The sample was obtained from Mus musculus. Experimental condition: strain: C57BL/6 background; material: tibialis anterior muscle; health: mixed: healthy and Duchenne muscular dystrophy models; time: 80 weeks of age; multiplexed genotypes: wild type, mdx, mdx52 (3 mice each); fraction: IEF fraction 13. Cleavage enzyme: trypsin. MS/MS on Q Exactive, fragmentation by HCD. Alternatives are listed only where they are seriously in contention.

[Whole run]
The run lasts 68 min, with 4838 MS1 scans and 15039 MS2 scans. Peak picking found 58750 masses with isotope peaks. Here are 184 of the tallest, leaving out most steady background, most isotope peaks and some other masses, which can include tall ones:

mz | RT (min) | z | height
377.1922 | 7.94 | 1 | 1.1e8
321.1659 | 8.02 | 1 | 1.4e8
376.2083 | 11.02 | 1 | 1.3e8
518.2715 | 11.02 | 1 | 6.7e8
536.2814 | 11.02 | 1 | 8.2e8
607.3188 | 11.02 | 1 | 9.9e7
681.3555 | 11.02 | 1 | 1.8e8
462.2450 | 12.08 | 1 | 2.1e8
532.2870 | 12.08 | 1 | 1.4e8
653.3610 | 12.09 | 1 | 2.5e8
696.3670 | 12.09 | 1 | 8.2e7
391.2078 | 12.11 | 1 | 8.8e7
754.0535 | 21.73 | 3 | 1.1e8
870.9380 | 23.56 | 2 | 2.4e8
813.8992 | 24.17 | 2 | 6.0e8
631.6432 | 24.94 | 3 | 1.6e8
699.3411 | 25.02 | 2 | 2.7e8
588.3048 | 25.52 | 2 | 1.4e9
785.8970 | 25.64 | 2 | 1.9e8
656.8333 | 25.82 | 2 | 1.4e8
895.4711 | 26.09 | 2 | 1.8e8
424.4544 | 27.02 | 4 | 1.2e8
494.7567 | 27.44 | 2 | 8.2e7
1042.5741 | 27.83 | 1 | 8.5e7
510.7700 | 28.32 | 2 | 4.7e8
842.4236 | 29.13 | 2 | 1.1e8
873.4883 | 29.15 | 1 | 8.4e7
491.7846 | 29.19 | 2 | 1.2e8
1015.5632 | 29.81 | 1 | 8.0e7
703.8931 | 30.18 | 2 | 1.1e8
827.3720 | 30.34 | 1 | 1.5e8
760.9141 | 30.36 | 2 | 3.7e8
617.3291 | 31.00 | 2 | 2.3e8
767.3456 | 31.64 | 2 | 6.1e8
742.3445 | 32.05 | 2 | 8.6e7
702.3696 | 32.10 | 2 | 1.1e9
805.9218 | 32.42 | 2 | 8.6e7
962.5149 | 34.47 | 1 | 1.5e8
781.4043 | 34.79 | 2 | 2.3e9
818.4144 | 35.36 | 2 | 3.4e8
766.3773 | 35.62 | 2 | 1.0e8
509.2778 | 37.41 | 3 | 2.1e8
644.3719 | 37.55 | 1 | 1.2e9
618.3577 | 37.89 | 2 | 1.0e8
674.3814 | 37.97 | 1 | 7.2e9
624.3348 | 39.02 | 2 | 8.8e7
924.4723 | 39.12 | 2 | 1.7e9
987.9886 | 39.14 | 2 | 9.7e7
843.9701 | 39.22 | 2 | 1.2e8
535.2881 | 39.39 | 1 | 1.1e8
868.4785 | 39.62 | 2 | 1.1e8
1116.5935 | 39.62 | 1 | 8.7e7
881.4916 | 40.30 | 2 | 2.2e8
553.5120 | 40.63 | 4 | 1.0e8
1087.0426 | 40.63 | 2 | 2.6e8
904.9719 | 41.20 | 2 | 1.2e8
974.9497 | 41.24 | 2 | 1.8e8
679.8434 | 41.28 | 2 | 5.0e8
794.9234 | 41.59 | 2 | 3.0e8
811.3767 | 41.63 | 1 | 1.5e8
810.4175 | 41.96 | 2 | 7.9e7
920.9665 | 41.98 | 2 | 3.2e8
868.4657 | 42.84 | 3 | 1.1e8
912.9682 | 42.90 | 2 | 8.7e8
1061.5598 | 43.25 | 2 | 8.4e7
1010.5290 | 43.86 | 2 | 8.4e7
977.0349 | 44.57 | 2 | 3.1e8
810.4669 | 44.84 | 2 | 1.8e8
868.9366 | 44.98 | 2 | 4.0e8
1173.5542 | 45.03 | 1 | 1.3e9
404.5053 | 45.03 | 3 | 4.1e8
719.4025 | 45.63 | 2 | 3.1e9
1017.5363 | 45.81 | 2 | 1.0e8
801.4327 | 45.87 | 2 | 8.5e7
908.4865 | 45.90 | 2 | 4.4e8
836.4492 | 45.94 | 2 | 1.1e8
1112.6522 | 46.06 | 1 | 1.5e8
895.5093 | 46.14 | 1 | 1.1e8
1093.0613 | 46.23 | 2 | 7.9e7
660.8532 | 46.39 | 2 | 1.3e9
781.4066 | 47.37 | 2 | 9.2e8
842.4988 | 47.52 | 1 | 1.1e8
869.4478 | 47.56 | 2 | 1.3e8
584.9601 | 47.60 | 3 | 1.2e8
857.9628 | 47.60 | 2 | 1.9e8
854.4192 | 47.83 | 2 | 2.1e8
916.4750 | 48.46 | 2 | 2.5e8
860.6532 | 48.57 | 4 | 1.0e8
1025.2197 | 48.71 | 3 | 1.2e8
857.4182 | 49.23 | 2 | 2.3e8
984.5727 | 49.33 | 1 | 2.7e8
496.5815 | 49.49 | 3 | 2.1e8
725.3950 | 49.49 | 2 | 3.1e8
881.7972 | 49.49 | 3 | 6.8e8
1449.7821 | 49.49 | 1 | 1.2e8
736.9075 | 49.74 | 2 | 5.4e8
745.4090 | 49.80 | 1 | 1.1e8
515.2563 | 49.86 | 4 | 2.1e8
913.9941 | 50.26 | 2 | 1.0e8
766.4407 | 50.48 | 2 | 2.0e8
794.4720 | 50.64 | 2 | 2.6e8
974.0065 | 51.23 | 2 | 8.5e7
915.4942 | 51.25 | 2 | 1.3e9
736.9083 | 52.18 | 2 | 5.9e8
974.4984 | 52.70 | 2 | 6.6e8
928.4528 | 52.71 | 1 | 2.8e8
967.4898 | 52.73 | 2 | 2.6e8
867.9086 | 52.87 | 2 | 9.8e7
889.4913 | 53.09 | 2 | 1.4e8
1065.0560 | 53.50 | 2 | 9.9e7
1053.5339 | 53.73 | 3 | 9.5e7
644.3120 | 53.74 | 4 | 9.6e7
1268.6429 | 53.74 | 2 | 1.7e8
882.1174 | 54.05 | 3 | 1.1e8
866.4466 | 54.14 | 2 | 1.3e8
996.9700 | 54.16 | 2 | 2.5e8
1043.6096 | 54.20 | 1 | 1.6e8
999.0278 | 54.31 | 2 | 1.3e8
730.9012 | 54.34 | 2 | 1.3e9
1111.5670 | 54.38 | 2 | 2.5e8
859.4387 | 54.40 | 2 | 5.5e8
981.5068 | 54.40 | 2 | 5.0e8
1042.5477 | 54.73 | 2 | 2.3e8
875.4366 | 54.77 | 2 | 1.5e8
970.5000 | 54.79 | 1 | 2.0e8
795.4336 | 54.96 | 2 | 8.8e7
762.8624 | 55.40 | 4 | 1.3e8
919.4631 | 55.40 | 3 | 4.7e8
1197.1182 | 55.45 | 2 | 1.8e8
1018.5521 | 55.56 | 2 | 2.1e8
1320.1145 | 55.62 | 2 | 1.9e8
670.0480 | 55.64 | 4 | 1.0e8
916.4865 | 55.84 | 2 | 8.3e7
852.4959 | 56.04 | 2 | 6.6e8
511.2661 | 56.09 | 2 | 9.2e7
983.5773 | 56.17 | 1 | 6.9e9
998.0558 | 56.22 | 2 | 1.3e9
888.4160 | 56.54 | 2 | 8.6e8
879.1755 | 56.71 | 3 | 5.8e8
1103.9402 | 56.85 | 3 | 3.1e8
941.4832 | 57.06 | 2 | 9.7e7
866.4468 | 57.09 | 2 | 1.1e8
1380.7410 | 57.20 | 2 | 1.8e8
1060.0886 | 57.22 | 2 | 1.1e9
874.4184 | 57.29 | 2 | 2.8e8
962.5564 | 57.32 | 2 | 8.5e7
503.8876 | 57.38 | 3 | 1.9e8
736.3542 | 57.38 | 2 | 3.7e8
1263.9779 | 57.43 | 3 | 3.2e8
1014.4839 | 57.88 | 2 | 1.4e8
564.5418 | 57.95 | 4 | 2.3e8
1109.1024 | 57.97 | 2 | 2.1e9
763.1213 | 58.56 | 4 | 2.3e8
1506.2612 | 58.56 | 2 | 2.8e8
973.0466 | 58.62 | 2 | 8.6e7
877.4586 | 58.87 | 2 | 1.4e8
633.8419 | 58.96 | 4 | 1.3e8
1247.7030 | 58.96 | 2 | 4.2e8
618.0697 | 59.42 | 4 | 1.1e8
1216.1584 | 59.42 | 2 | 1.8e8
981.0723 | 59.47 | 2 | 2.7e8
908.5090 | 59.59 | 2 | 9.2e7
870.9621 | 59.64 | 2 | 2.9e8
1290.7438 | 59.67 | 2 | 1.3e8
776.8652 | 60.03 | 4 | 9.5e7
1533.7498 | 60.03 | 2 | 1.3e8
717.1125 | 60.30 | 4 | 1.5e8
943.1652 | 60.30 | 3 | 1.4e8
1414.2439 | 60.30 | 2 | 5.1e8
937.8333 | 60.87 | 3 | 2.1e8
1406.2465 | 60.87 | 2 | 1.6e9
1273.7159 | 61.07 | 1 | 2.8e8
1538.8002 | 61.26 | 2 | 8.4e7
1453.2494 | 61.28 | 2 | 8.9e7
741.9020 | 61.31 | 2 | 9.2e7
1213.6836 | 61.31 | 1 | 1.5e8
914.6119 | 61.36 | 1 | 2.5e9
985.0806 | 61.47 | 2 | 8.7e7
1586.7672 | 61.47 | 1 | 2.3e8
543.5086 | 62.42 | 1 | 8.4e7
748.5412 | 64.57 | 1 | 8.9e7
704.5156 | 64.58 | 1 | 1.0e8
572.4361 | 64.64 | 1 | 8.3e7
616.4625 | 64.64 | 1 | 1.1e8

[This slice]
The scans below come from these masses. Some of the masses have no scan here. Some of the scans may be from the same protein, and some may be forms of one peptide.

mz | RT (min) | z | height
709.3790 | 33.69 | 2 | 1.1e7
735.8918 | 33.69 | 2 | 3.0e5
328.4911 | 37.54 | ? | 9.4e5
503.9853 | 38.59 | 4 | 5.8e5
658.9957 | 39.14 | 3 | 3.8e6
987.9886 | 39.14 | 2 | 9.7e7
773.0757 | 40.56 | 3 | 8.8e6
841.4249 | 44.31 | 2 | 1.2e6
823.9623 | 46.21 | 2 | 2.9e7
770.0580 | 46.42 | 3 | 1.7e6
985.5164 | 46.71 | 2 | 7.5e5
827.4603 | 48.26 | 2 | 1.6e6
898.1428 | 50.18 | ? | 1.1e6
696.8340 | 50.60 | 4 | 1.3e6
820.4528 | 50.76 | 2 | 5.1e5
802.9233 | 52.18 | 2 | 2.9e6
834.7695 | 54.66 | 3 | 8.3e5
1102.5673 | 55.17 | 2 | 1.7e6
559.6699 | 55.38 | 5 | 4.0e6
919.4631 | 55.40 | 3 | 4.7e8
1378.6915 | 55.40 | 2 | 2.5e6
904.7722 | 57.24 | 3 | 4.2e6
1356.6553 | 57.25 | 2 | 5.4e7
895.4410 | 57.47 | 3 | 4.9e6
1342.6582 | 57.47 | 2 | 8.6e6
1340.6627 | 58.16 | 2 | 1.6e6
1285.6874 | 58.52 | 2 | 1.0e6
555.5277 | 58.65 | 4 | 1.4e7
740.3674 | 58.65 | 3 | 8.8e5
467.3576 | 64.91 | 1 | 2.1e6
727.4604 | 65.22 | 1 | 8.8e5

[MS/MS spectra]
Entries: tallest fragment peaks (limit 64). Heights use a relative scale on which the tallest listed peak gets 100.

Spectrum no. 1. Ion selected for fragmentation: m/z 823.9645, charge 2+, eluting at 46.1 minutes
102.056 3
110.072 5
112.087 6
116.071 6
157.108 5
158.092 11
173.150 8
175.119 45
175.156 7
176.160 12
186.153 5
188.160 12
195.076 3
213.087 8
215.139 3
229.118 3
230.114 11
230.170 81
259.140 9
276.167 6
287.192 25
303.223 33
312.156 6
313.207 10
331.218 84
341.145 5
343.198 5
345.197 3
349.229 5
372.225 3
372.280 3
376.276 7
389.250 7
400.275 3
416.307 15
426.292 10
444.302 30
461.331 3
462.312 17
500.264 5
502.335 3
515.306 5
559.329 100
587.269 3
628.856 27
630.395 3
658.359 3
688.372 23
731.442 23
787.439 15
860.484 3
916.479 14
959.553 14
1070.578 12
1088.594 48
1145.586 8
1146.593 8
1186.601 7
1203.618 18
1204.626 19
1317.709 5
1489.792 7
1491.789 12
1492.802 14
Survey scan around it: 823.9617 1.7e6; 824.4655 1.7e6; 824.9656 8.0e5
Call: [TMT6plex]-TIN[Deamidated]EVETQILTR
Confidence: very strong, 99%
From: Alpha-actinin-2 (Actn2, Q9JI91)
Ion assignments: 559.329: b3 | 331.218: b1 | 230.170: tag ion | 1088.594: y9 | 175.119: y1 | 303.223: a1 | 444.302: b2 | 688.372: b4 | 731.442: y6 | 1204.626: y10 M+1 | 1203.618: y10 | 416.307: a2 | 787.439: b5 | 916.479: b6 | 959.553: y8 | 1070.578: y9-H2O | 158.092: y1-NH3 | 230.114: int. TQ | 426.292: b2-H2O | 259.140: y2-NH3 | 1146.593: b8 M+1 | 1145.586: b8 | 389.250: y3 | 1186.601: y10-NH3 | 276.167: y2 | 112.087: imm R-NH3 | 343.198: int. TQI | 157.108: y1-H2O | 860.484: y7 | 630.395: y5 | 502.335: y4 | 215.139: int. LT | 102.056: imm E | 372.225: y3-NH3 | 229.118: int. IN[Deamidated]

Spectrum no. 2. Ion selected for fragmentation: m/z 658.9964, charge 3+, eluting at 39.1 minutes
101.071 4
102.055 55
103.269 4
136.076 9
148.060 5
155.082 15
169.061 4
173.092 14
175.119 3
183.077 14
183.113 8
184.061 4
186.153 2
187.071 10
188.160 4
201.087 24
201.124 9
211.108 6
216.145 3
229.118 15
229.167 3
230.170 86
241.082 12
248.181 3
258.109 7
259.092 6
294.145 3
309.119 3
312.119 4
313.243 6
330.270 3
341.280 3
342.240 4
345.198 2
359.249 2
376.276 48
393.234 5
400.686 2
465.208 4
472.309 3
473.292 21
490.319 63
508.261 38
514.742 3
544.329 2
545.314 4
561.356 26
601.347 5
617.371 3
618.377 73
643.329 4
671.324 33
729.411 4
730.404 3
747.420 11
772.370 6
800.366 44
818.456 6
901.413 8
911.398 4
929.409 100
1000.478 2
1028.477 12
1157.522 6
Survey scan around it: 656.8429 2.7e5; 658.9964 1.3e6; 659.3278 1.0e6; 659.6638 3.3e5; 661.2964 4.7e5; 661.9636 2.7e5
Call: [TMT6plex]-YDYEEVEAEGANK[TMT6plex]
Confidence: very strong, 99%
From: Phosphoglucomutase-1 (Pgm1, Q9D0F9)
Ion assignments: 929.409: b5 | 230.170: tag ion | 618.377: y4 | 490.319: y2 | 102.055: imm E | 376.276: y1 | 800.366: b4 | 508.261: b2 | 671.324: b3 | 561.356: y3 | 201.087: int. EA | 473.292: y2-NH3 | 229.118: int. EV | 173.092: int. EA-CO | 183.077: int. EA-H2O | 1028.477: b6 | 241.082: int. EE-H2O | 747.420: y5 | 187.071: int. EG | 136.076: imm Y | 201.124: int. EV-CO | 901.413: a5 | 258.109: int. AEG | 818.456: y6 | 259.092: int. EE | 772.370: a4 | 211.108: int. EV-H2O | 1157.522: b7 | 393.234: b1 | 601.347: y4-NH3 | 643.329: a3 | 169.061: int. EG-H2O | 911.398: b5-H2O | 729.411: y5-H2O | 472.309: y2-H2O | 359.249: y1-NH3 | 1000.478: a6 | 544.329: y3-NH3

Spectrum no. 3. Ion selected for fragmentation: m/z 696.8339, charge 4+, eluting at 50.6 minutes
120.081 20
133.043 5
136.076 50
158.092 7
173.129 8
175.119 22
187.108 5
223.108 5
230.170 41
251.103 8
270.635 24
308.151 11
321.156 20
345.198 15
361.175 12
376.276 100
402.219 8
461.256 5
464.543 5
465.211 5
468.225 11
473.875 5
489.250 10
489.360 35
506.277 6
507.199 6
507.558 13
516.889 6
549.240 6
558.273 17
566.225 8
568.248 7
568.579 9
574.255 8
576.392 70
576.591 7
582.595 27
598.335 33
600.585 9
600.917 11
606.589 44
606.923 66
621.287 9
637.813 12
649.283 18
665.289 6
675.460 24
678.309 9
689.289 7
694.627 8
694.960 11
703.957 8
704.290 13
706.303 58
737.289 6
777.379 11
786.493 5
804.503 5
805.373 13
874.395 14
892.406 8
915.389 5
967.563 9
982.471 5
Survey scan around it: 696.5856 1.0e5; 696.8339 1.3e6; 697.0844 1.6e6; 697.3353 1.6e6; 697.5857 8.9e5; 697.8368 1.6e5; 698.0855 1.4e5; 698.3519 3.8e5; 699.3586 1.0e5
Call: [TMT6plex]-DGSC[Carbamidomethyl]GVSYVVQEPGDYEVSIK[TMT6plex] plus a calcium ion in place of two protons (+37.947 Da), site not determined
Confidence: strong, 90%
From: Filamin-C (Flnc, Q8VHX6)
Ion assignments: 376.276: y1 | 576.392: y3 | 706.303: b5 | 136.076: imm Y | 230.170: tag ion | 489.360: y2 | 675.460: y4 | 649.283: b4 | 345.198: b1 | 874.395: b7-H2O | 805.373: b6 | 637.813: y9++ | 777.379: a6 | 489.250: b3 | 621.287: a4 | 967.563: y6 | 678.309: a5 | 892.406: b7 | 402.219: b2 | 251.103: int. SY | 223.108: int. SY-CO | 461.256: a3 | 804.503: y5 | 187.108: int. VS | 133.043: imm C(cam) | 786.493: y5-H2O

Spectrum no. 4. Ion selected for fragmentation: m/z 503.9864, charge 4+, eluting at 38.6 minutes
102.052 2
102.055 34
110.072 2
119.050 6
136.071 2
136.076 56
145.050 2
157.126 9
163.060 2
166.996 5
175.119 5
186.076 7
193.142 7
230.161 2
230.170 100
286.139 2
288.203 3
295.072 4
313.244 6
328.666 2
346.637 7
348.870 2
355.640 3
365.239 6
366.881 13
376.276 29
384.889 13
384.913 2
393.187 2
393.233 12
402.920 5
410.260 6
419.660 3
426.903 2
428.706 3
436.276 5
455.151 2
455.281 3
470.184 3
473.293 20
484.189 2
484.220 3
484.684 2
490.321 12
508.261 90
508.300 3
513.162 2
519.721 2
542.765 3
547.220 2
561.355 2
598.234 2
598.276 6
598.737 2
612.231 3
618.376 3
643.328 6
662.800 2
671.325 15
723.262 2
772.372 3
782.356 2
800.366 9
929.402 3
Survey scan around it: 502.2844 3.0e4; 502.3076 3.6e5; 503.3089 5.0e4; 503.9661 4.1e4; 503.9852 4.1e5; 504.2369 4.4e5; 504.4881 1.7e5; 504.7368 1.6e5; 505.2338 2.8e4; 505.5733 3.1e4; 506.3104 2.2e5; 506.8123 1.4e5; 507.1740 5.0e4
Relative to scan 2, this peptide measures about 37.95 Da heavier. The peaks in common include scan 2's b2, b3, b4, b5, y1, y2, y3 and y4.
Call: [TMT6plex]-YDYEEVEAEGANK[TMT6plex] and a potassium ion in place of a proton (+37.956 Da), position not fixed by the fragments
Confidence: strong, 90%
From: Phosphoglucomutase-1 (Pgm1, Q9D0F9)
Ion assignments: 230.170: tag ion | 508.261: b2 | 136.076: imm Y | 102.055: imm E | 376.276: y1 | 473.293: y2-NH3 | 671.325: b3 | 393.233: b1 | 490.321: y2 | 800.366: b4 | 643.328: a3 | 598.276: y9-H2O++ | 365.239: a1 | 484.220: y7-H2O++ | 929.402: b5 | 542.765: y8++ | 772.372: a4 | 428.706: y6++ | 618.376: y4 | 662.800: y10-H2O++ | 561.355: y3 | 782.356: b4-H2O | 393.187: y5++

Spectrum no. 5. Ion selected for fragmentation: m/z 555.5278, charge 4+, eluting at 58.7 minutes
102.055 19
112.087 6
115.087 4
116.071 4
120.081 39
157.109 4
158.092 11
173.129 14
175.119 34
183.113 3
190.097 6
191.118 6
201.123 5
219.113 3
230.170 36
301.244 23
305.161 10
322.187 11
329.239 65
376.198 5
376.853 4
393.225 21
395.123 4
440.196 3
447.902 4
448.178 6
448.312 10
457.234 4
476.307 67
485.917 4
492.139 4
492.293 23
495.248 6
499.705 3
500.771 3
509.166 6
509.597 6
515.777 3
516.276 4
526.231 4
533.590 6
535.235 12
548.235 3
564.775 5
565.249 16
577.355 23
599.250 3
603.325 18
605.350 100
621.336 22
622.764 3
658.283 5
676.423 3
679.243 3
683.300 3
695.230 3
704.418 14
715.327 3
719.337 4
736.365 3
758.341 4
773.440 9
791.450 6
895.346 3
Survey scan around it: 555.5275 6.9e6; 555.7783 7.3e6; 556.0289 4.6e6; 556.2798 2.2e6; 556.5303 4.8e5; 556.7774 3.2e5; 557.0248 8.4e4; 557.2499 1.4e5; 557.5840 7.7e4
Call: [TMT6plex]-VFEVSLADLQNDEVAFR, carrying a calcium ion in place of two protons (+37.947 Da) at an undetermined site
Confidence: strong, 90%
From: Small ribosomal subunit protein eS1 (Rps3a, P97351)
Ion assignments: 605.350: b3 | 476.307: b2 | 329.239: b1 | 120.081: imm F | 230.170: tag ion | 175.119: y1 | 492.293: y4 | 301.244: a1 | 577.355: a3 | 621.336: y5 | 393.225: y3 | 102.055: imm E | 603.325: y5-H2O | 565.249: y9++ | 173.129: int. SL-CO | 704.418: b4 | 322.187: y2 | 158.092: y1-NH3 | 305.161: y2-NH3 | 448.312: a2 | 773.440: b5-H2O | 191.118: int. AF-CO | 112.087: imm R-NH3 | 791.450: b5 | 509.166: int. LQND[Cation:Ca] | 201.123: int. SL | 658.283: y11++ | 376.198: y3-NH3 | 157.109: y1-H2O | 758.341: y13++ | 183.113: int. SL-H2O | 219.113: int. AF | 622.764: y10++ | 499.705: y8-H2O++ | 676.423: a4

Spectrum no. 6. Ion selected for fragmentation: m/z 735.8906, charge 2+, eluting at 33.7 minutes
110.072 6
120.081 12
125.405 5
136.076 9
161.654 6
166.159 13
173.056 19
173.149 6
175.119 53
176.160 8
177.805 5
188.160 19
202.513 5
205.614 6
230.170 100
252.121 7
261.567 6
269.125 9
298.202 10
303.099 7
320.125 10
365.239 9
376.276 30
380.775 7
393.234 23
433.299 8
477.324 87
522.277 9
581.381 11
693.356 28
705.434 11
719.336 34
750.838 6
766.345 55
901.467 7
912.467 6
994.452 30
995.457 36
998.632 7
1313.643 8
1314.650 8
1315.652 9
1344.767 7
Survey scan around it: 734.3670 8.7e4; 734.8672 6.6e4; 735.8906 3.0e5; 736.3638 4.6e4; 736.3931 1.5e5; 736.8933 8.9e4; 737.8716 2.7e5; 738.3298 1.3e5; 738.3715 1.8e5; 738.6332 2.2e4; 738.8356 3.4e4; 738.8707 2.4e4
Call: [TMT6plex]-YEEDLDTK[TMT6plex]
Confidence: strong, 95%
From: rRNA methyltransferase 3, mitochondrial (Mrm3, Q5ND52)
Ion assignments: 230.170: tag ion | 477.324: y2 | 766.345: b4 | 995.457: b6 M+1 | 376.276: y1 | 994.452: b6 | 393.234: b1 | 705.434: y4 | 522.277: b2 | 136.076: imm Y | 365.239: a1

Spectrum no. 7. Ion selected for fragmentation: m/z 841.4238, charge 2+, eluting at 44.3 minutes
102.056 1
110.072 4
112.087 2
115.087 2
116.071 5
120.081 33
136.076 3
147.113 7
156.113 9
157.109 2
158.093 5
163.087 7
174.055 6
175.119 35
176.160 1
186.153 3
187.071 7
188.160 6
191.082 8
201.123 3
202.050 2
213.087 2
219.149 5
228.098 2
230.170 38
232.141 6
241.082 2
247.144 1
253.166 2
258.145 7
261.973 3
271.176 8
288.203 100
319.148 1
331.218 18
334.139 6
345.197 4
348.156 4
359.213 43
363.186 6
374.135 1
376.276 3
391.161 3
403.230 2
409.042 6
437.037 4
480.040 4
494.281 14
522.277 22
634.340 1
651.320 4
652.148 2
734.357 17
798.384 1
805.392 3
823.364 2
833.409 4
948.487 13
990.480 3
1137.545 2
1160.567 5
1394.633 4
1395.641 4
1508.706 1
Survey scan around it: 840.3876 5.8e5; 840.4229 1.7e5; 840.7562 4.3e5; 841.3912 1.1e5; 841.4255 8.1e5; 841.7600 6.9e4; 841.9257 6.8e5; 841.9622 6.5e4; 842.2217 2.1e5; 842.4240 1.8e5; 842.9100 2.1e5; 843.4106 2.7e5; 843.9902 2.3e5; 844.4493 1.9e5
Call: [TMT6plex]-EYPDAQGFAADIR
Confidence: very strong, 99%
From: Bromodomain-containing protein 3 (Brd3, Q8K2F0)
Ion assignments: 288.203: y2 | 359.213: b1 | 230.170: tag ion | 175.119: y1 | 120.081: imm F | 522.277: b2 | 331.218: a1 | 734.357: b4 | 494.281: a2 | 948.487: y9 | 271.176: y2-NH3 | 187.071: int. DA | 158.093: y1-NH3 | 1160.567: y11 | 1395.641: b11 M+1 | 1394.633: b11 | 990.480: b7 | 805.392: b5 | 136.076: imm Y | 112.087: imm R-NH3 | 213.087: int. PD | 1137.545: b8 | 157.109: y1-H2O | 403.230: y3 | 102.056: imm E

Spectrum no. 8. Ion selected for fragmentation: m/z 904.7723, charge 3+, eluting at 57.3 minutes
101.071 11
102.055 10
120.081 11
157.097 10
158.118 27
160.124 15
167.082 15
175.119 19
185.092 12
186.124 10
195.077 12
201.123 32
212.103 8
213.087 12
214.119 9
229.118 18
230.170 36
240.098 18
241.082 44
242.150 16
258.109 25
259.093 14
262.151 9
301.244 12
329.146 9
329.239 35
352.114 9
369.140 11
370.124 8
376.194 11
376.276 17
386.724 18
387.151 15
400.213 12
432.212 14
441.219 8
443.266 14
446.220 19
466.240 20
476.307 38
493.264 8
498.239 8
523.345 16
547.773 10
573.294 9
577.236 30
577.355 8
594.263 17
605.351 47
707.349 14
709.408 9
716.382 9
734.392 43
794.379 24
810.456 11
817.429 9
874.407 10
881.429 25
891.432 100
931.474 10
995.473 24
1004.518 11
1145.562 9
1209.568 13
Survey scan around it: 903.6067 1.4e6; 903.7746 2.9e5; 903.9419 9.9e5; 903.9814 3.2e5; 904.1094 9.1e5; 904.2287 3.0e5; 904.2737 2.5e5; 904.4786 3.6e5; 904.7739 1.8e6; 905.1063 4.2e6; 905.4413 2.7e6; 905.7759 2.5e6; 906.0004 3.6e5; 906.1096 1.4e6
Call: [TMT6plex]-VFEEM[Oxidation]NVDLQEELPSLW[Dioxidation]NSR
Confidence: strong, 90%
From: Myc box-dependent-interacting protein 1 (Bin1, O08539)
Ion assignments: 891.432: y7 | 605.351: b3 | 241.082: int. EE-H2O | 734.392: b4 | 476.307: b2 | 230.170: tag ion | 329.239: b1 | 201.123: int. SL | 577.236: y4-NH3 | 258.109: int. QE | 881.429: b5 | 794.379: y6 | 995.473: b6 | 446.220: y7++ | 175.119: y1 | 229.118: int. DL | 240.098: int. QE-H2O | 594.263: y4 | 242.150: int. LQ | 387.151: int. QEE | 167.082: int. PS-H2O | 259.093: int. EE | 707.349: y5 | 1209.568: b8 | 301.244: a1 | 185.092: int. PS | 369.140: int. QEE-H2O | 101.071: imm Q | 120.081: imm F | 376.194: y3 | 1004.518: y8 | 157.097: int. PS-CO | 102.055: imm E | 186.124: int. NV-CO | 874.407: y7-NH3 | 931.474: b6-CH4SO | 817.429: b5-CH4SO | 1145.562: b8-CH4SO | 262.151: y2 | 214.119: int. NV | 329.146: int. NVD | 716.382: b4-H2O | 577.355: a3

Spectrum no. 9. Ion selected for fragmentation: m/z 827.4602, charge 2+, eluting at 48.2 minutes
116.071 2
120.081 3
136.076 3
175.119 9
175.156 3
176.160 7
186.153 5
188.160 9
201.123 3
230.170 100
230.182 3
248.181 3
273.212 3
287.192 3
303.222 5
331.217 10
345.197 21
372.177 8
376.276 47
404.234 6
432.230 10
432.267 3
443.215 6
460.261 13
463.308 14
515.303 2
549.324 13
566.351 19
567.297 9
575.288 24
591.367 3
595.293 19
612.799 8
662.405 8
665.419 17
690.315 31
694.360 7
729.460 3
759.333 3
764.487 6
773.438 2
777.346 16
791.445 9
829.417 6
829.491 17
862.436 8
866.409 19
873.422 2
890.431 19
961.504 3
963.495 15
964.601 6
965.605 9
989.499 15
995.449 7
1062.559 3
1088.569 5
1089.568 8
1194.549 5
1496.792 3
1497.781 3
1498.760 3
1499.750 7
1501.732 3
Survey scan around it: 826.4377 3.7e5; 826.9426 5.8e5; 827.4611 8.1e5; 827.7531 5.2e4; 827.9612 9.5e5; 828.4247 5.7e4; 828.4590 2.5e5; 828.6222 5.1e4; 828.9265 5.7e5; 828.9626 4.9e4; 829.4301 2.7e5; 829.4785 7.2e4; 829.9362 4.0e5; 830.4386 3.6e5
Call: [TMT6plex]-TEDDSLVVW[Trp->Kynurenin]K[TMT6plex]
Confidence: strong, 90%
From: Serine/threonine-protein kinase Nek9 (Nek9, Q8K1R7)
Ion assignments: 230.170: tag ion | 376.276: y1 | 690.315: b4 | 575.288: b3 | 890.431: b6 | 566.351: y2 | 665.419: y3 | 777.346: b5 | 989.499: b7 | 549.324: y2-NH3 | 460.261: b2 | 331.217: b1 | 862.436: a6 | 764.487: y4 | 964.601: y6 | 1088.569: b8 | 303.222: a1 | 961.504: a7 | 759.333: b5-H2O | 432.267: a2

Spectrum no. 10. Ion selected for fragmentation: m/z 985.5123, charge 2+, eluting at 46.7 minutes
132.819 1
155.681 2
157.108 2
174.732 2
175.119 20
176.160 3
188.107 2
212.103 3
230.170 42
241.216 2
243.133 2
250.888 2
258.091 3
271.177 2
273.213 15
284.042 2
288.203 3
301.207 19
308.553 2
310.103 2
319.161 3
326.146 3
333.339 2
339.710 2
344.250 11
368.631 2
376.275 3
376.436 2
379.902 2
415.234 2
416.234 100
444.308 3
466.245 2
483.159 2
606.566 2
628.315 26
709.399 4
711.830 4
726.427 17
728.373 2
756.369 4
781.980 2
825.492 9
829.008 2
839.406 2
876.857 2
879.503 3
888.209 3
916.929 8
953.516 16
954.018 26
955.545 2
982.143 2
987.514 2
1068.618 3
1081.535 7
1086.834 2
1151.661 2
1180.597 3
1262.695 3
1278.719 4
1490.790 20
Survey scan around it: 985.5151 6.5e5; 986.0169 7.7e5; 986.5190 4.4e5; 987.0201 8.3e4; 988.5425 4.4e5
Call: [TMT6plex]-ADPDQM[Oxidation]IEVPNNIIR
Confidence: very strong, 99%
From: Myeloid cell nuclear differentiation antigen-like protein (Mndal, D0QMC3)
Ion assignments: 416.234: b2 | 230.170: tag ion | 954.018: precursor-CH4SO++ M+1 | 628.315: b4 | 1490.790: y13-CH4SO | 175.119: y1 | 301.207: b1 | 726.427: y6 | 953.516: precursor-CH4SO++ | 273.213: a1 | 825.492: y7 | 1081.535: b8-CH4SO | 756.369: b5 | 1278.719: y11-CH4SO | 709.399: y6-NH3 | 288.203: y2 | 212.103: int. PN | 1180.597: b9-CH4SO | 326.146: int. PNN | 243.133: int. IE | 839.406: b6-CH4SO | 728.373: a5 | 271.177: y2-NH3 | 157.108: y1-H2O

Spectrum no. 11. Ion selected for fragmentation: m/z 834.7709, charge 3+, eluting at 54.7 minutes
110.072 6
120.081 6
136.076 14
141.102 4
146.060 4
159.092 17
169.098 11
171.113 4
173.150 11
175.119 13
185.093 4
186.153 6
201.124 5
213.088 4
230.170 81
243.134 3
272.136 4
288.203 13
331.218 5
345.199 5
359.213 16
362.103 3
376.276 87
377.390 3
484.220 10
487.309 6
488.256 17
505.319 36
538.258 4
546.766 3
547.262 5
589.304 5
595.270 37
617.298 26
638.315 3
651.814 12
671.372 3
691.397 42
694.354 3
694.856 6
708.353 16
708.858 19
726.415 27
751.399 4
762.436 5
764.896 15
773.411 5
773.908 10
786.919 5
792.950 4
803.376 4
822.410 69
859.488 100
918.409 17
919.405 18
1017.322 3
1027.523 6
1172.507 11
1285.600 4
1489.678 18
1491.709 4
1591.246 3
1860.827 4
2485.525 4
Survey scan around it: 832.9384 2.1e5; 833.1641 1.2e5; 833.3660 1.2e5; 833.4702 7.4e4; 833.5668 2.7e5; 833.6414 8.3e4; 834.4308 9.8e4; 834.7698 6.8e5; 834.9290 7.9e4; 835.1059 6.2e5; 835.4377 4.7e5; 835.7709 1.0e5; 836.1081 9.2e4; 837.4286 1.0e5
Call: [TMT6plex]-EEEWDRDLLLDPAWEK[TMT6plex]
Confidence: very strong, 99%
From: Alpha-actinin-2 (Actn2, Q9JI91)
Ion assignments: 859.488: y5 | 376.276: y1 | 230.170: tag ion | 822.410: b11++ | 691.397: y3 | 595.270: b7++ | 505.319: y2 | 617.298: b3 | 708.858: b9++ M+1 | 919.405: b5 M+1 | 918.409: b5 | 159.092: imm W | 488.256: b2 | 708.353: b9++ | 359.213: b1 | 764.896: b10++ | 651.814: b8++ | 1172.507: b7-NH3 | 169.098: int. PA | 484.220: int. PAWE | 487.309: y2-H2O | 331.218: a1 | 589.304: a3 | 762.436: y4 | 213.088: int. DP | 1285.600: b8-NH3 | 803.376: b4 | 272.136: int. DR | 792.950: y11++ | 185.093: int. DP-CO | 141.102: int. PA-CO

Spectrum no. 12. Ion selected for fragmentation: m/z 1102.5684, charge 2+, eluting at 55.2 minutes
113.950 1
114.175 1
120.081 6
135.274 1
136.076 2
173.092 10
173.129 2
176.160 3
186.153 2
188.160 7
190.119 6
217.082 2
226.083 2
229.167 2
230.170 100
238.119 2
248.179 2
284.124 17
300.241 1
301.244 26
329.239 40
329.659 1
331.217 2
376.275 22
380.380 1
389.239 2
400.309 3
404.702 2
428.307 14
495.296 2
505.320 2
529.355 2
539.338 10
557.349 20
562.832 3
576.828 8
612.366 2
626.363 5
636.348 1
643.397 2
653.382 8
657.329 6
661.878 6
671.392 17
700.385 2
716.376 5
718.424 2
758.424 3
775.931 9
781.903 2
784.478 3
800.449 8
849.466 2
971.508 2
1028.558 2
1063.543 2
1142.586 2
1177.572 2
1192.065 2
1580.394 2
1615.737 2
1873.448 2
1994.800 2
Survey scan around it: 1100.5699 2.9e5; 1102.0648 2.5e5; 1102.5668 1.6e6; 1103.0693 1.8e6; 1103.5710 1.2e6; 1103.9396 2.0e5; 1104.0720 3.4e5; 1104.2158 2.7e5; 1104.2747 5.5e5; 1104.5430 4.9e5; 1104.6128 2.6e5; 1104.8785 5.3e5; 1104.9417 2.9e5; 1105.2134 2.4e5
Call: [TMT6plex]-VVENLQDDFDFNYK[TMT6plex]
Confidence: very strong, 99%
From: Signal transducer and activator of transcription 3 (Stat3, P42227)
Ion assignments: 230.170: tag ion | 329.239: b1 | 301.244: a1 | 376.275: y1 | 557.349: b3 | 671.392: b4 | 428.307: b2 | 539.338: y2 | 800.449: y4 | 653.382: y3 | 120.081: imm F | 400.309: a2 | 784.478: b5 | 643.397: a4 | 1142.586: b8 | 529.355: a3 | 1177.572: y7 | 136.076: imm Y | 636.348: y3-NH3

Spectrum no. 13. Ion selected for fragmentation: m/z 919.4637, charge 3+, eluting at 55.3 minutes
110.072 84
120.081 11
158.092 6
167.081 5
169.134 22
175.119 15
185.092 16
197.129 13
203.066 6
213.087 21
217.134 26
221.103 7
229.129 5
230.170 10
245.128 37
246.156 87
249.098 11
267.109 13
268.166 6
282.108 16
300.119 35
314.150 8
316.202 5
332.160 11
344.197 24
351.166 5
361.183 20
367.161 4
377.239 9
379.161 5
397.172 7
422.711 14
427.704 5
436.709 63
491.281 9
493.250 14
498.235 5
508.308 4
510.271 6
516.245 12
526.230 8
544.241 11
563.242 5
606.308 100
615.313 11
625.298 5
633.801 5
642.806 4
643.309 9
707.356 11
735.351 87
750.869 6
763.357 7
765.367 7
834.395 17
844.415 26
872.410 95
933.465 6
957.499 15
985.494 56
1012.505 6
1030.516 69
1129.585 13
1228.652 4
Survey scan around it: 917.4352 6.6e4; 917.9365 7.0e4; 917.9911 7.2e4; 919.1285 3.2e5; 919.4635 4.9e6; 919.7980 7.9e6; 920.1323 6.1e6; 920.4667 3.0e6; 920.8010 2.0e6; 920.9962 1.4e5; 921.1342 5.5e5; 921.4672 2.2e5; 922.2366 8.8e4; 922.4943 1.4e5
Call: [TMT6plex]-FNDEHIPDSPFVVPVASLSDDAR
Confidence: very strong, 99%
From: Filamin-C (Flnc, Q8VHX6)
Ion assignments: 606.308: b3 | 872.410: b5 | 735.351: b4 | 246.156: y2 | 110.072: imm H | 1030.516: y10 | 436.709: b5++ | 985.494: b6 | 245.128: int. PF | 300.119: int. PDS | 217.134: int. PF-CO | 844.415: a5 | 344.197: int. PFV | 169.134: int. VP-CO | 213.087: int. PD | 361.183: y3 | 834.395: y8 | 185.092: int. SP | 282.108: int. PDS-H2O | 957.499: a6 | 175.119: y1 | 493.250: b6++ | 197.129: int. VP | 267.109: int. EH | 1129.585: y11 | 120.081: imm F | 249.098: int. EH-H2O | 332.160: int. SPF | 707.356: a4 | 544.241: int. PDSPF | 230.170: tag ion | 643.309: int. PDSPFV | 491.281: b2 | 377.239: b1 | 314.150: int. SPF-H2O | 763.357: y7 | 397.172: int. PDSP | 158.092: y1-NH3 | 268.166: int. PVA | 1012.505: y10-H2O | 203.066: int. DS | 933.465: y9 | 229.129: y2-NH3 | 167.081: int. SP-H2O | 563.242: y5 | 633.801: b9-H2O++ | 427.704: b5-H2O++ | 642.806: b9++ | 1228.652: y12

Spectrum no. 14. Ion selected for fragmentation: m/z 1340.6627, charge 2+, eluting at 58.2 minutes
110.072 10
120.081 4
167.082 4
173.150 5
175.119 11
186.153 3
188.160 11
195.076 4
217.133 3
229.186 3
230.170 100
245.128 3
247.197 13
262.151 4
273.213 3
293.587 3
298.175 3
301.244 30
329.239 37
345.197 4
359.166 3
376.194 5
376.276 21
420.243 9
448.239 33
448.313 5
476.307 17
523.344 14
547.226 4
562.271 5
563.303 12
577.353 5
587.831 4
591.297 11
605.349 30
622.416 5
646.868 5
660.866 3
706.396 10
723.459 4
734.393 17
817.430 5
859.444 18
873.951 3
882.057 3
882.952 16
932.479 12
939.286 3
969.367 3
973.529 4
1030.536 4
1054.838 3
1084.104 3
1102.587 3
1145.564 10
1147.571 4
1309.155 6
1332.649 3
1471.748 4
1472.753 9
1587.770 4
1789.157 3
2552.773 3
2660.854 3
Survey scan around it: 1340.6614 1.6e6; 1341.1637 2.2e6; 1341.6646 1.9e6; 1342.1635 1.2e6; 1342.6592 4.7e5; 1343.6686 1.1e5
Relative to scan 8, this peptide measures about 31.98 Da lighter. The peaks in common include scan 8's b1, b2, b3, b4, y1, y2 and y3. Moved by the same mass: that scan's y4 to 562.271, y7 to 859.444.
Call: [TMT6plex]-VFEEM[Oxidation]NVDLQEELPSLWNSR
Confidence: very strong, 99%
From: Myc box-dependent-interacting protein 1 (Bin1, O08539)
Ion assignments: 230.170: tag ion | 329.239: b1 | 605.349: b3 | 301.244: a1 | 859.444: y7 | 734.393: b4 | 476.307: b2 | 175.119: y1 | 1145.564: b8-CH4SO | 706.396: a4 | 448.313: a2 | 376.194: y3 | 577.353: a3 | 817.430: b5-CH4SO | 562.271: y4 | 1471.748: y12 | 262.151: y2 | 120.081: imm F | 1030.536: b7-CH4SO | 298.175: int. LPS | 359.166: y3-NH3

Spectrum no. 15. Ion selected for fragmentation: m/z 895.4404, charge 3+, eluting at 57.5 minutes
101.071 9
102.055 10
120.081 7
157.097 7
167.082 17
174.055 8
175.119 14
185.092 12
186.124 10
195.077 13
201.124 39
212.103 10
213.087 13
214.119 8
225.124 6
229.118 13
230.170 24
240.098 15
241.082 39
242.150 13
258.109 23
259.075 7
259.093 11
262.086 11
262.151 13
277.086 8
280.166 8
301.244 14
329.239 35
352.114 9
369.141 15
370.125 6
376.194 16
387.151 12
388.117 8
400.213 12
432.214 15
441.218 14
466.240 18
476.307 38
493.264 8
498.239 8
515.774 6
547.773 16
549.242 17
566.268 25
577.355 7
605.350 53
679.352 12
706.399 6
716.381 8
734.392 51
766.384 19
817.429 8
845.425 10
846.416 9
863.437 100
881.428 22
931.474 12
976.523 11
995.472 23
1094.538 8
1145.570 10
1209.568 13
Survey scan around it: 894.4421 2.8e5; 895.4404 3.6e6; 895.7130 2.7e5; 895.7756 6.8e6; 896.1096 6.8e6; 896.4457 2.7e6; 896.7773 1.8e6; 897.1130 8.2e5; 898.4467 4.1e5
Against scan 14, this peptide measures about 3.99 Da heavier. Shared peaks include scan 14's b1, b2, b3, b4, y1, y2 and y3. Moved by the same mass: that scan's y4 to 566.268, y7 to 863.437.
Call: [TMT6plex]-VFEEM[Oxidation]NVDLQEELPSLW[Trp->Kynurenin]NSR
Confidence: strong, 90%
From: Myc box-dependent-interacting protein 1 (Bin1, O08539)
Ion assignments: 863.437: y7 | 605.350: b3 | 734.392: b4 | 241.082: int. EE-H2O | 201.124: int. SL | 476.307: b2 | 329.239: b1 | 566.268: y4 | 230.170: tag ion | 258.109: int. QE | 995.472: b6 | 881.428: b5 | 766.384: y6 | 167.082: int. PS-H2O | 549.242: y4-NH3 | 376.194: y3 | 369.141: int. QEE-H2O | 240.098: int. QE-H2O | 175.119: y1 | 301.244: a1 | 262.151: y2 | 229.118: int. DL | 242.150: int. LQ | 1209.568: b8 | 185.092: int. PS | 679.352: y5 | 387.151: int. QEE | 931.474: b6-CH4SO | 262.086: int. M[Oxidation]N | 259.093: int. EE | 976.523: y8 | 845.425: y14++ | 102.055: imm E | 186.124: int. NV-CO | 1145.570: b8-CH4SO | 846.416: y7-NH3 | 101.071: imm Q | 214.119: int. NV | 277.086: int. EM[Oxidation] | 1094.538: b7 | 716.381: b4-H2O | 817.429: b5-CH4SO | 120.081: imm F | 157.097: int. PS-CO | 259.075: int. EM[Oxidation]-H2O | 577.355: a3 | 706.399: a4

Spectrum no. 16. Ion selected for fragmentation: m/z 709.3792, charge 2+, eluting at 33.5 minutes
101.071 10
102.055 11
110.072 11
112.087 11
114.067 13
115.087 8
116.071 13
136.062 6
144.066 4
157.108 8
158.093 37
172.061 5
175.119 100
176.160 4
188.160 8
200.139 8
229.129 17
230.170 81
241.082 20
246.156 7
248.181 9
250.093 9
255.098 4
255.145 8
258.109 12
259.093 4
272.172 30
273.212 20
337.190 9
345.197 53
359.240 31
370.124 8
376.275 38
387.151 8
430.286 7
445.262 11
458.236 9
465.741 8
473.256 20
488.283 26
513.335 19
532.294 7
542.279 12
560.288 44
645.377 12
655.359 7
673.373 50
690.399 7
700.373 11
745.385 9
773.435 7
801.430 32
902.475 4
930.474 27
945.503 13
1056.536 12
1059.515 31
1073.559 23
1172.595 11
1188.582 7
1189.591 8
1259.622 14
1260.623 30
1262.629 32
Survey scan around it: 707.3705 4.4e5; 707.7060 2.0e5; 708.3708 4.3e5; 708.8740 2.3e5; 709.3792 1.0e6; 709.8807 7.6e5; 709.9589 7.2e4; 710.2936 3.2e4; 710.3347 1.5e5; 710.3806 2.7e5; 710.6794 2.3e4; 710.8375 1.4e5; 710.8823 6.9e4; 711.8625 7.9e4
Call: [TMT6plex]-DQSLQEELAR
Confidence: very strong, 99%
From: Alpha-actinin-2 (Actn2, Q9JI91)
Ion assignments: 175.119: y1 | 230.170: tag ion | 345.197: b1 | 673.373: b4 | 560.288: b3 | 158.093: y1-NH3 | 801.430: b5 | 1059.515: b7 | 359.240: y3 | 930.474: b6 | 488.283: y4 | 1073.559: y9 | 473.256: b2 | 241.082: int. EE-H2O | 229.129: y2-NH3 | 945.503: y8 | 258.109: int. QE | 645.377: a4 | 542.279: b3-H2O | 1056.536: y9-NH3 | 445.262: a2 | 1172.595: b8 | 700.373: precursor-H2O++ | 102.055: imm E | 112.087: imm R-NH3 | 101.071: imm Q | 745.385: y6 | 157.108: y1-H2O | 387.151: int. QEE | 655.359: b4-H2O | 532.294: a3 | 246.156: y2 | 773.435: a5 | 259.093: int. EE | 902.475: a6

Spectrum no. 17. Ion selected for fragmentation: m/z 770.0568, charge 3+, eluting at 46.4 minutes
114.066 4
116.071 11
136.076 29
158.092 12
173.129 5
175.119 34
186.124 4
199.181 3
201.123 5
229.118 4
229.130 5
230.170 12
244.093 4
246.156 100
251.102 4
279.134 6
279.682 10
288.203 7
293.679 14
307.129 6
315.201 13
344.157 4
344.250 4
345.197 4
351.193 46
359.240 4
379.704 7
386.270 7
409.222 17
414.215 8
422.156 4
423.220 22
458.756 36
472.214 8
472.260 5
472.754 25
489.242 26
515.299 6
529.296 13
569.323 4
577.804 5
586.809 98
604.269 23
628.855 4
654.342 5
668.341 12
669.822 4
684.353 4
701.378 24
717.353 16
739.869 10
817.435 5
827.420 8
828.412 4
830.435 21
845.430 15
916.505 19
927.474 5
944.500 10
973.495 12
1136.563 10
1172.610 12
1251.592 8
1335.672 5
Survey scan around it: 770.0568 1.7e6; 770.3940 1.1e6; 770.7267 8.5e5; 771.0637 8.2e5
Call: [TMT6plex]-RAEDGSVIDYE[Methyl]LIDQDAR
Confidence: strong, 90%
From: Annexin A2 (Anxa2, P07356)
Ion assignments: 246.156: y2 | 586.809: b9++ | 351.193: b4++ | 175.119: y1 | 136.076: imm Y | 489.242: y4 | 472.754: b7++ | 701.378: b4 | 604.269: y5 | 423.220: b6++ | 830.435: y7 | 916.505: a7 | 717.353: y6 | 845.430: b6 | 293.679: b3++ | 529.296: b8++ | 230.170: tag ion | 1172.610: b9 | 973.495: y8 | 158.092: y1-NH3 | 668.341: b10++ | 944.500: b7 | 739.869: b11++ | 1136.563: y9 | 414.215: b6-H2O++ | 827.420: b6-H2O | 472.214: y4-NH3 | 1251.592: y10 | 379.704: b5++ | 386.270: b1 | 307.129: int. YE[Methyl] | 279.134: int. YE[Methyl]-CO | 927.474: b7-NH3 | 1335.672: b10 | 229.130: y2-NH3 | 577.804: b9-H2O++ | 201.123: int. ID-CO | 817.435: a6 | 244.093: int. DQ | 684.353: b4-NH3 | 828.412: b6-NH3 | 344.157: y3-NH3 | 229.118: int. ID | 569.323: b3-NH3 | 422.156: int. DYE[Methyl]

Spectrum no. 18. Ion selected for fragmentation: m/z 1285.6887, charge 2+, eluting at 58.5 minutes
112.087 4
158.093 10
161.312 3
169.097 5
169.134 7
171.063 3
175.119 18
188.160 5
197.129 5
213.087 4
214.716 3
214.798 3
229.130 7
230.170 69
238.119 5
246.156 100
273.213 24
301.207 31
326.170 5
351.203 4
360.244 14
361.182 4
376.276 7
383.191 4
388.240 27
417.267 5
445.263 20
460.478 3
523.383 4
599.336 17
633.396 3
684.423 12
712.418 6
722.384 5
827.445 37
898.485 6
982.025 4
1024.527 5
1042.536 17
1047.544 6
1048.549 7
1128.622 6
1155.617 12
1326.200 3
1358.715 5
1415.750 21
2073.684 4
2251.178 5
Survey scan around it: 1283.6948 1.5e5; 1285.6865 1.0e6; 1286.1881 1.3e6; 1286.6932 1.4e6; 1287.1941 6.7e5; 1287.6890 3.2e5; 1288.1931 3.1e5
Call: [TMT6plex]-ASGPGLN[Deamidated]ASGIPASLPVEFTIDAR
Confidence: very strong, 99%
From: Filamin-C (Flnc, Q8VHX6)
Ion assignments: 246.156: y2 | 230.170: tag ion | 827.445: b7 | 301.207: b1 | 388.240: b2 | 273.213: a1 | 1415.750: y13 | 445.263: b3 | 175.119: y1 | 1042.536: b10 | 599.336: b5 | 360.244: a2 | 1155.617: b11 | 684.423: a6 | 158.093: y1-NH3 | 229.130: y2-NH3 | 169.134: int. PV-CO | 1048.549: y9 M+1 | 712.418: b6 | 898.485: b8 | 1047.544: y9 | 197.129: int. PV | 169.097: int. PA | 722.384: y6 | 1024.527: b10-H2O | 417.267: a3 | 326.170: int. PVE | 383.191: int. PGLN[Deamidated] | 361.182: y3 | 112.087: imm R-NH3

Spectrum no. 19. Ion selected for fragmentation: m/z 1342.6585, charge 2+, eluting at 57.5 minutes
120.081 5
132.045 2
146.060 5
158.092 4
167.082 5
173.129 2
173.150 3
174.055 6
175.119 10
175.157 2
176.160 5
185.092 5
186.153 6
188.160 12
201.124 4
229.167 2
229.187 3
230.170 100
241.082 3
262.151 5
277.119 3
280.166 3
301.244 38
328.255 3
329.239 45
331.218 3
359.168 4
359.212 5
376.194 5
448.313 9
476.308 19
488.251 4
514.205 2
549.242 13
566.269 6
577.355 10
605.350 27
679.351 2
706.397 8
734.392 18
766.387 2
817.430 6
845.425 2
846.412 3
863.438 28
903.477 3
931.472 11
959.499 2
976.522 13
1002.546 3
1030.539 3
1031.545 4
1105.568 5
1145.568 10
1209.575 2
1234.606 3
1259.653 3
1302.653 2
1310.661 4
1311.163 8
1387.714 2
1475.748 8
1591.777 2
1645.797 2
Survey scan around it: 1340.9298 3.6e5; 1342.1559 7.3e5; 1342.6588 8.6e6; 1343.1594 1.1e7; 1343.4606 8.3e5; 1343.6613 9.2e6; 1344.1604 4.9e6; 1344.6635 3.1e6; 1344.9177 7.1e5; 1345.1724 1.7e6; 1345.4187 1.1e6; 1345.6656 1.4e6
The same neutral mass as scan 15, in a different charge state and at about the same time. The peaks in common include that scan's y2, y3, y4, y5, y6, y7, y8 and y14++.
Call: [TMT6plex]-VFEEM[Oxidation]NVDLQEELPSLW[Trp->Kynurenin]NSR
Confidence: strong, 90%
From: Myc box-dependent-interacting protein 1 (Bin1, O08539)
Ion assignments: 230.170: tag ion | 329.239: b1 | 301.244: a1 | 863.438: y7 | 605.350: b3 | 476.308: b2 | 734.392: b4 | 549.242: y4-NH3 | 976.522: y8 | 931.472: b6-CH4SO | 577.355: a3 | 175.119: y1 | 1145.568: b8-CH4SO | 448.313: a2 | 706.397: a4 | 1475.748: y12 | 1311.163: precursor-CH4SO++ M+1 | 817.430: b5-CH4SO | 566.269: y4 | 167.082: int. PS-H2O | 120.081: imm F | 376.194: y3 | 262.151: y2 | 185.092: int. PS | 1105.568: y9 | 1310.661: precursor-CH4SO++ | 158.092: y1-NH3 | 488.251: int. PSLW[Trp->Kynurenin] | 359.168: y3-NH3 | 201.124: int. SL | 1031.545: b7-CH4SO M+1 | 277.119: int. FE | 846.412: y7-NH3 | 1030.539: b7-CH4SO | 1234.606: y10 | 173.129: int. SL-CO | 679.351: y5 | 959.499: y8-NH3 | 845.425: y14++ | 766.387: y6 | 1209.575: b8

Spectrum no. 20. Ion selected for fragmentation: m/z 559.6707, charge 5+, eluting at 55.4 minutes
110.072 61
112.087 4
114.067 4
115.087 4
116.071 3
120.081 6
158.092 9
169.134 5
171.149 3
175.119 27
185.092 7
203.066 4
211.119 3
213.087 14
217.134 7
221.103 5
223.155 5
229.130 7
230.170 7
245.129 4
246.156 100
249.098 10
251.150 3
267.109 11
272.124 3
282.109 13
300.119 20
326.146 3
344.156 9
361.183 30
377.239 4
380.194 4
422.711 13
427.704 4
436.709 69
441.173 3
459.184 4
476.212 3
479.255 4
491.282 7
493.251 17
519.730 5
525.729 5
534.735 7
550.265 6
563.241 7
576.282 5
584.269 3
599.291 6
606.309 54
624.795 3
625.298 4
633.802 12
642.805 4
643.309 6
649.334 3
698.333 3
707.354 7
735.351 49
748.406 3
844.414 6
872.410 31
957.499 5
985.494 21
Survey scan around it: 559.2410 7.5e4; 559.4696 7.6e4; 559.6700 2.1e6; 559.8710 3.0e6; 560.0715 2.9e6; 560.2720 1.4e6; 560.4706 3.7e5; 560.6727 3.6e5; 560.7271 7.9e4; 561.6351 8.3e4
Call: unassigned

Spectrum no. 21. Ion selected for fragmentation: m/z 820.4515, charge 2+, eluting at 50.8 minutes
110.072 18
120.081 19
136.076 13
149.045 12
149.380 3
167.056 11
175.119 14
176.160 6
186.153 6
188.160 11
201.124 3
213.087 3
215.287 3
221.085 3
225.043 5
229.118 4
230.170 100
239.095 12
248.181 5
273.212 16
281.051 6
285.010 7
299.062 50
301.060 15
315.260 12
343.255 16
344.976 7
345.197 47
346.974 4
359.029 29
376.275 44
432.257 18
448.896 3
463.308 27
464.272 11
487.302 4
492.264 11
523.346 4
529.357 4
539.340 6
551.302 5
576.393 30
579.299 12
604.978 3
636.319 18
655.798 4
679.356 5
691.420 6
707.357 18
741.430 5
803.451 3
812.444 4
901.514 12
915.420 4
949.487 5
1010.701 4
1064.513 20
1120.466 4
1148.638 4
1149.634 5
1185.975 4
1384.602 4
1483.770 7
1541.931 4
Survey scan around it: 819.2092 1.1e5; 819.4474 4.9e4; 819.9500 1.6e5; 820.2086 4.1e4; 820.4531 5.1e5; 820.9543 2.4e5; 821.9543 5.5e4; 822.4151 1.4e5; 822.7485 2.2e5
Call: [TMT6plex]-DFSGALEDISK[TMT6plex]
Confidence: very strong, 99%
From: Aspartate aminotransferase, mitochondrial (Got2, P05202)
Ion assignments: 230.170: tag ion | 345.197: b1 | 376.275: y1 | 576.393: y3 | 463.308: y2 | 1064.513: b8 | 120.081: imm F | 636.319: b4 | 707.357: b5 | 579.299: b3 | 464.272: a2 | 492.264: b2 | 691.420: y4 | 1149.634: y9 M+1 | 551.302: a3 | 949.487: b7 | 1148.638: y9

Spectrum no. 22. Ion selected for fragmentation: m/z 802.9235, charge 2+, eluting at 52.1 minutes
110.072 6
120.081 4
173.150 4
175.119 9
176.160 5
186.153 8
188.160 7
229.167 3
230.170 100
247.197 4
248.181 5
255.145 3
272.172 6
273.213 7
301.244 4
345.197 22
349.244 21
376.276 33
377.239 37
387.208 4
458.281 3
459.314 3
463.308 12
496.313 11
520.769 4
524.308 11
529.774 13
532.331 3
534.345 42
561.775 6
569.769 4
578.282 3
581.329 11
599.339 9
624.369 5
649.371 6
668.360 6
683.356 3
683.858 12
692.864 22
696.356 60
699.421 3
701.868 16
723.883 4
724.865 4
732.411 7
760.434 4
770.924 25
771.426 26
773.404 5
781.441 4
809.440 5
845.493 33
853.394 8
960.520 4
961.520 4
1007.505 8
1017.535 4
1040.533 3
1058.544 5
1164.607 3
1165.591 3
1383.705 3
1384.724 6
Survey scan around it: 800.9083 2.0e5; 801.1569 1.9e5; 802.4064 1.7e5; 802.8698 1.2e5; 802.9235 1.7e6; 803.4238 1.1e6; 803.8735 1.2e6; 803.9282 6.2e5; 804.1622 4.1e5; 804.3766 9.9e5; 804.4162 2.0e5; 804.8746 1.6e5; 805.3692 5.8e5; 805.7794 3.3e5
Call: [TMT6plex]-FFGN[Deamidated]LM[Oxidation]DASK[TMT6plex]
Confidence: very strong, 99%
From: Phosphoglucomutase-1 (Pgm1, Q9D0F9)
Ion assignments: 230.170: tag ion | 696.356: b4 | 534.345: y3 | 377.239: b1 | 376.276: y1 | 845.493: y6-CH4SO | 771.426: precursor-CH4SO++ M+1 | 770.924: precursor-CH4SO++ | 349.244: a1 | 463.308: y2 | 581.329: b3 | 524.308: b2 | 496.313: a2 | 1007.505: b7-CH4SO | 732.411: y5-CH4SO | 668.360: a4 | 649.371: y4 | 809.440: b5 | 781.441: a5 | 961.520: y7-CH4SO M+1 | 120.081: imm F | 960.520: y7-CH4SO | 1164.607: y9-CH4SO

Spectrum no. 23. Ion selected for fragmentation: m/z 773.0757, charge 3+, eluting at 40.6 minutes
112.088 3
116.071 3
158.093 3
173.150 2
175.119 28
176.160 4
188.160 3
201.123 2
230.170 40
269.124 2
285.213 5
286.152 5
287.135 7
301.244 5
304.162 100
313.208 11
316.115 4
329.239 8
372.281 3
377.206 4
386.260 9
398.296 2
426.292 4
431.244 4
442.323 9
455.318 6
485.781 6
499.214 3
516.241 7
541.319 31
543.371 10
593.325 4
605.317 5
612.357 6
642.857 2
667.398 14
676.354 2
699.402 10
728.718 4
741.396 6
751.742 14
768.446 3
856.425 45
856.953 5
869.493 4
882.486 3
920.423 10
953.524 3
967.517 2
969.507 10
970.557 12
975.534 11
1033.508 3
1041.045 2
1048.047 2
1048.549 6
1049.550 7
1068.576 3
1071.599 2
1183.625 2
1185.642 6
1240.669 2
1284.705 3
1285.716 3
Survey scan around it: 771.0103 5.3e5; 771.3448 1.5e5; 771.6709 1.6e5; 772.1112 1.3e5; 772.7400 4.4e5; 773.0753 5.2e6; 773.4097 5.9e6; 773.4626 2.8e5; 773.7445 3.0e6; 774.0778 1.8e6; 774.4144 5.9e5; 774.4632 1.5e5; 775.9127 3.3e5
Call: [TMT6plex]-M[Oxidation]LDAEDIVNTPK[TMT6plex]PDER
Confidence: very strong, 99%
From: Alpha-actinin-2 (Actn2, Q9JI91)
Ion assignments: 304.162: y2 | 856.425: b6-CH4SO | 230.170: tag ion | 541.319: b3-CH4SO | 175.119: y1 | 667.398: int. PK[TMT6plex]PD | 751.742: precursor-CH4SO+++ | 970.557: y6 | 969.507: b7-CH4SO | 920.423: b6 | 699.402: y10++ | 287.135: y2-NH3 | 516.241: y4 | 485.781: y6++ | 455.318: int. PK[TMT6plex] | 612.357: b4-CH4SO | 741.396: b5-CH4SO | 1185.642: y8 | 856.953: y13++ | 605.317: b3 | 286.152: y2-H2O | 426.292: b2-CH4SO | 377.206: b1 | 316.115: int. DAE | 593.325: y8++ | 112.088: imm R-NH3 | 1068.576: b8-CH4SO | 1285.716: y9 M+1 | 1033.508: b7 | 1284.705: y9 | 158.093: y1-NH3 | 953.524: y6-NH3 | 499.214: y4-NH3 | 1071.599: y7 | 642.857: y9++ | 676.354: b4

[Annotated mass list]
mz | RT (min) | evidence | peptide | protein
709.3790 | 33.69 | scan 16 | [TMT6plex]-DQSLQEELAR | Actn2
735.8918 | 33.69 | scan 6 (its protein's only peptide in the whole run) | [TMT6plex]-YEEDLDTK[TMT6plex] | Mrm3 (rests on one peptide)
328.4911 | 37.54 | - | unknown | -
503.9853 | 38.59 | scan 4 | [TMT6plex]-YDYEEVEAEGANK[TMT6plex] plus a potassium ion in place of a proton (+37.956 Da), site not determined | Pgm1
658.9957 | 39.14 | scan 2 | [TMT6plex]-YDYEEVEAEGANK[TMT6plex] | Pgm1
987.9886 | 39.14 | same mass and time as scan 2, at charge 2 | [TMT6plex]-YDYEEVEAEGANK[TMT6plex] | Pgm1
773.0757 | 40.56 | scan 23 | [TMT6plex]-M[Oxidation]LDAEDIVNTPK[TMT6plex]PDER | Actn2
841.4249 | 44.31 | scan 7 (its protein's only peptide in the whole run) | [TMT6plex]-EYPDAQGFAADIR | Brd3 (rests on one peptide)
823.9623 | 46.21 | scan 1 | [TMT6plex]-TIN[Deamidated]EVETQILTR | Actn2
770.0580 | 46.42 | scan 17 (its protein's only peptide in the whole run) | [TMT6plex]-RAEDGSVIDYE[Methyl]LIDQDAR | Anxa2 (rests on one peptide)
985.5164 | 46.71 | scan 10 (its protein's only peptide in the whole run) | [TMT6plex]-ADPDQM[Oxidation]IEVPNNIIR | Mndal (rests on one peptide)
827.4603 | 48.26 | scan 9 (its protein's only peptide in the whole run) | [TMT6plex]-TEDDSLVVW[Trp->Kynurenin]K[TMT6plex] | Nek9 (rests on one peptide)
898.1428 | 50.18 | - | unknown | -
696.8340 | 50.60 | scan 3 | [TMT6plex]-DGSC[Carbamidomethyl]GVSYVVQEPGDYEVSIK[TMT6plex] plus a calcium ion in place of two protons (+37.947 Da), site not determined | Flnc
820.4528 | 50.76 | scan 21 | [TMT6plex]-DFSGALEDISK[TMT6plex] | Got2
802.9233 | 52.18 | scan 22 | [TMT6plex]-FFGN[Deamidated]LM[Oxidation]DASK[TMT6plex] | Pgm1
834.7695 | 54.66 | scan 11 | [TMT6plex]-EEEWDRDLLLDPAWEK[TMT6plex] | Actn2
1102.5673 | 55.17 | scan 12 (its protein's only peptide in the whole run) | [TMT6plex]-VVENLQDDFDFNYK[TMT6plex] | Stat3 (rests on one peptide)
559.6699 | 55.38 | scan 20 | unknown | -
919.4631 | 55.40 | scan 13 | [TMT6plex]-FNDEHIPDSPFVVPVASLSDDAR | Flnc
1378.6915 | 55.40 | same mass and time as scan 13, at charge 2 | [TMT6plex]-FNDEHIPDSPFVVPVASLSDDAR | Flnc
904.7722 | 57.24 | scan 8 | [TMT6plex]-VFEEM[Oxidation]NVDLQEELPSLW[Dioxidation]NSR | Bin1
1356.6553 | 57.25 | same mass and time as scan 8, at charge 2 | [TMT6plex]-VFEEM[Oxidation]NVDLQEELPSLW[Dioxidation]NSR | Bin1
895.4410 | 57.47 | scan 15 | [TMT6plex]-VFEEM[Oxidation]NVDLQEELPSLW[Trp->Kynurenin]NSR | Bin1
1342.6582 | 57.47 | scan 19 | [TMT6plex]-VFEEM[Oxidation]NVDLQEELPSLW[Trp->Kynurenin]NSR | Bin1
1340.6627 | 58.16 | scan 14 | [TMT6plex]-VFEEM[Oxidation]NVDLQEELPSLWNSR | Bin1
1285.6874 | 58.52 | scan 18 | [TMT6plex]-ASGPGLN[Deamidated]ASGIPASLPVEFTIDAR | Flnc
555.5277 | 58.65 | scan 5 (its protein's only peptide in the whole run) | [TMT6plex]-VFEVSLADLQNDEVAFR + a calcium ion in place of two protons (+37.947 Da) (site open) | Rps3a (rests on one peptide)
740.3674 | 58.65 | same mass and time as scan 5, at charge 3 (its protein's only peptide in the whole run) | [TMT6plex]-VFEVSLADLQNDEVAFR + a calcium ion in place of two protons (+37.947 Da) (site open) | Rps3a (rests on one peptide)
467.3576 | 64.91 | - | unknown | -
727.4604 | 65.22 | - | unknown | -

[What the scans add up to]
- Scans 1, 11, 16 and 23: 4 peptides of Alpha-actinin-2 (Actn2, Q9JI91). These scans cover residues 23-38, 228-243, 622-631 and 734-745 of its 894 residues.
- Scans 2, 4 and 22: 2 peptides of Phosphoglucomutase-1 (Pgm1, Q9D0F9). These scans cover residues 361-370 and 428-440 of its 562 residues.
- Scans 3, 13 and 18: 3 peptides of Filamin-C (Flnc, Q8VHX6). These scans cover residues 1545-1568 and 2367-2410 of its 2726 residues.